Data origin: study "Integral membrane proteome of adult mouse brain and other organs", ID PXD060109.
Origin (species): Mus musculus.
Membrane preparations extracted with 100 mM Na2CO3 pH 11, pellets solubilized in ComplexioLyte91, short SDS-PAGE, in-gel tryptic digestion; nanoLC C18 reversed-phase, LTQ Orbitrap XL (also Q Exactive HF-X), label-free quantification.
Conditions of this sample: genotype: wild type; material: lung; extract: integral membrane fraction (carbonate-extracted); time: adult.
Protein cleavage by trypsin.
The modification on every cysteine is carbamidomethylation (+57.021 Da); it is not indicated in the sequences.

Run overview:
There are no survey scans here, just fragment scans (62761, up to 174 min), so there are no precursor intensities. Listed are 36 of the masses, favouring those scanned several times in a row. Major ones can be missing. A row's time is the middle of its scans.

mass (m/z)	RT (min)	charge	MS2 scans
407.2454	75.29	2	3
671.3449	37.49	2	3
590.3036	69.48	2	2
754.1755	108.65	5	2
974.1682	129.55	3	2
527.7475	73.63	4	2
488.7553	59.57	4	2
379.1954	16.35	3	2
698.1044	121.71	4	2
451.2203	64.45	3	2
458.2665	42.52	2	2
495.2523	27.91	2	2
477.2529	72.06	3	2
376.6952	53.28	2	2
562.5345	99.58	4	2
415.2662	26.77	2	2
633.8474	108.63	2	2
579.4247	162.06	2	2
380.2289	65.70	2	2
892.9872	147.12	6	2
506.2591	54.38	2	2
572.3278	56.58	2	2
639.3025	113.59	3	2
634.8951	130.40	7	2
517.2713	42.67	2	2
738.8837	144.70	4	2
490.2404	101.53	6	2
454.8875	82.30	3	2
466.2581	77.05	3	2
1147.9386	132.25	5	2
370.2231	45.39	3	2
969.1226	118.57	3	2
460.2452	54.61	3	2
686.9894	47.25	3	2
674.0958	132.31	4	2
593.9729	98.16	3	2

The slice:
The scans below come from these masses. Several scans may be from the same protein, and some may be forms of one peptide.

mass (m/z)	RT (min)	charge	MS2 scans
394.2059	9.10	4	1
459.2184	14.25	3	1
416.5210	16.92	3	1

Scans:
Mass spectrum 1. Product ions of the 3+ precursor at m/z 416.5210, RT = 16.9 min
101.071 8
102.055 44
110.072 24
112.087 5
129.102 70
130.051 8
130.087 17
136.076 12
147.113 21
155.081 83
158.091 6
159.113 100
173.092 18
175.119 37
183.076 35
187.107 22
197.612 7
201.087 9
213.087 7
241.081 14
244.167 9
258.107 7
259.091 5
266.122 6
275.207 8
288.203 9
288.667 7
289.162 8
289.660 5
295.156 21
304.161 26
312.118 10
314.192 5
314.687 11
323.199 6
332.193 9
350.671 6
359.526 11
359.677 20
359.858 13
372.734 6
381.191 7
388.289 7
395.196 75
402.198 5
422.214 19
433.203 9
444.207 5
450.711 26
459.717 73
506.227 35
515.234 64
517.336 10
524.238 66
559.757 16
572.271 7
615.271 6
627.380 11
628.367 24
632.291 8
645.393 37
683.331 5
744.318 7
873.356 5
Proposed peptides:
1. EAEEAEREER - 99%
Protein: DDRGK domain-containing protein 1 (Ddrgk1, Q80WW9)
Labelled peaks:
ion	m/z
a1	102.055
Imm-R-NH3	112.087
y1-NH3	158.091
a2	173.092
y1	175.119
b2-H2O	183.076
b2	201.087
int(EE-H2O)	241.081
int(EE)	259.091
y4(2+)	295.156
y2	304.161
b3-H2O	312.118
y5-H2O(2+)	350.671
y5(2+)	359.677
y6(2+)	395.196
y3	433.203
y7-H2O(2+)	450.711
y7(2+)	459.717
y8-H2O(2+)	515.234
y8(2+)	524.238
y9(2+)	559.757
Looks chimeric with: SVQEIKK (2+), giving y1 147.113, b2 187.107, y2 275.207, y3 388.289, b4 444.207, y4 517.336, y5 645.393

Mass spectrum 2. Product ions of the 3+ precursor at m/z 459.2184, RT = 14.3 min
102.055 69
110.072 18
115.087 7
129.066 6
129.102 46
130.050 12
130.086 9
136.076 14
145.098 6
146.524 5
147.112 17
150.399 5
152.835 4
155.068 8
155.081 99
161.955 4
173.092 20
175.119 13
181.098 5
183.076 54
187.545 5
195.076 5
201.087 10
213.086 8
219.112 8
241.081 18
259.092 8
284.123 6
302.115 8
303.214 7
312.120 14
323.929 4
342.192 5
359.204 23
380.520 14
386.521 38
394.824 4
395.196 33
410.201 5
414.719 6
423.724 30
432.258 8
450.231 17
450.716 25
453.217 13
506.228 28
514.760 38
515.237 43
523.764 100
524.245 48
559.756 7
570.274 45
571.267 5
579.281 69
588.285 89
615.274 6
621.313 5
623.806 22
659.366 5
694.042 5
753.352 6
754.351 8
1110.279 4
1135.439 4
Against scan 1, the neutral mass is about 128.09 Da heavier. Recurring here: that scan's b2. Moved by the same mass, divided by the ion's charge: that scan's y1 to 303.214 (y2 here), y2 to 432.258 (y3 here), y4(2+) to 359.204 (y5(2+) here), y5(2+) to 423.724 (y6(2+) here), y7(2+) to 523.764 (y8(2+) here).
Proposed peptides:
1. EAEEAEREERK - 99%
Protein: DDRGK domain-containing protein 1 (Ddrgk1, Q80WW9)
Labelled peaks:
ion	m/z
a1	102.055
y1-H2O	129.102
y1-NH3	130.086
y1	147.112
a2	173.092
b2-H2O	183.076
b2	201.087
int(EE-H2O)	241.081
int(EE)	259.092
y2	303.214
b3-H2O	312.120
y5(2+)	359.204
y6-H2O(2+)	414.719
y6(2+)	423.724
y3	432.258
p-H2O(3+)	453.217
y8-H2O(2+)	514.760
y8(2+)	523.764
y9-H2O(2+)	579.281
y9(2+)	588.285
b10(2+)	615.274
y10(2+)	623.806

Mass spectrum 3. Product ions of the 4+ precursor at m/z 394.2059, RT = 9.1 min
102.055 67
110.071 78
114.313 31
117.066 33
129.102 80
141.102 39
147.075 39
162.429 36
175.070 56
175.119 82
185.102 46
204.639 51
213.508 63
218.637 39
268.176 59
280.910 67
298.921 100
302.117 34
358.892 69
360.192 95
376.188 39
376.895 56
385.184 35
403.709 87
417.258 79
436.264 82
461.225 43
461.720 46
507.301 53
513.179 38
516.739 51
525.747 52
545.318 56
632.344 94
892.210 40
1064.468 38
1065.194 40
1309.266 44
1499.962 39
Proposed peptides:
1. KRPAAEDSSSQNKR - 99%
Protein: Cyclin-dependent kinase inhibitor 1B (Cdkn1b, P46414)
Labelled peaks:
ion	m/z
Imm-E	102.055
int(SS-CO)	147.075
int(SS)	175.070
y1	175.119
b4-NH3(2+)	218.637
b2-NH3	268.176
y6(2+)	360.192
b7-NH3(2+)	376.188
y7(2+)	403.709
y3	417.258
b4-NH3	436.264
y8(2+)	461.225
b5-NH3	507.301
y9-H2O(2+)	516.739
y9(2+)	525.747
y4	545.318
y5	632.344

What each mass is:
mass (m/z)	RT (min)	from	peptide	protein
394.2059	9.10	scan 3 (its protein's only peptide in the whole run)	KRPAAEDSSSQNKR	Cdkn1b (rests on one peptide)
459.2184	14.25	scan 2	EAEEAEREERK	Ddrgk1
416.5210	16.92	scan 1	EAEEAEREER	Ddrgk1

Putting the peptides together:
- Scans 1 and 2: 2 peptides of DDRGK domain-containing protein 1 (Ddrgk1, Q80WW9). These scans cover residues 137-147 of its 315 residues.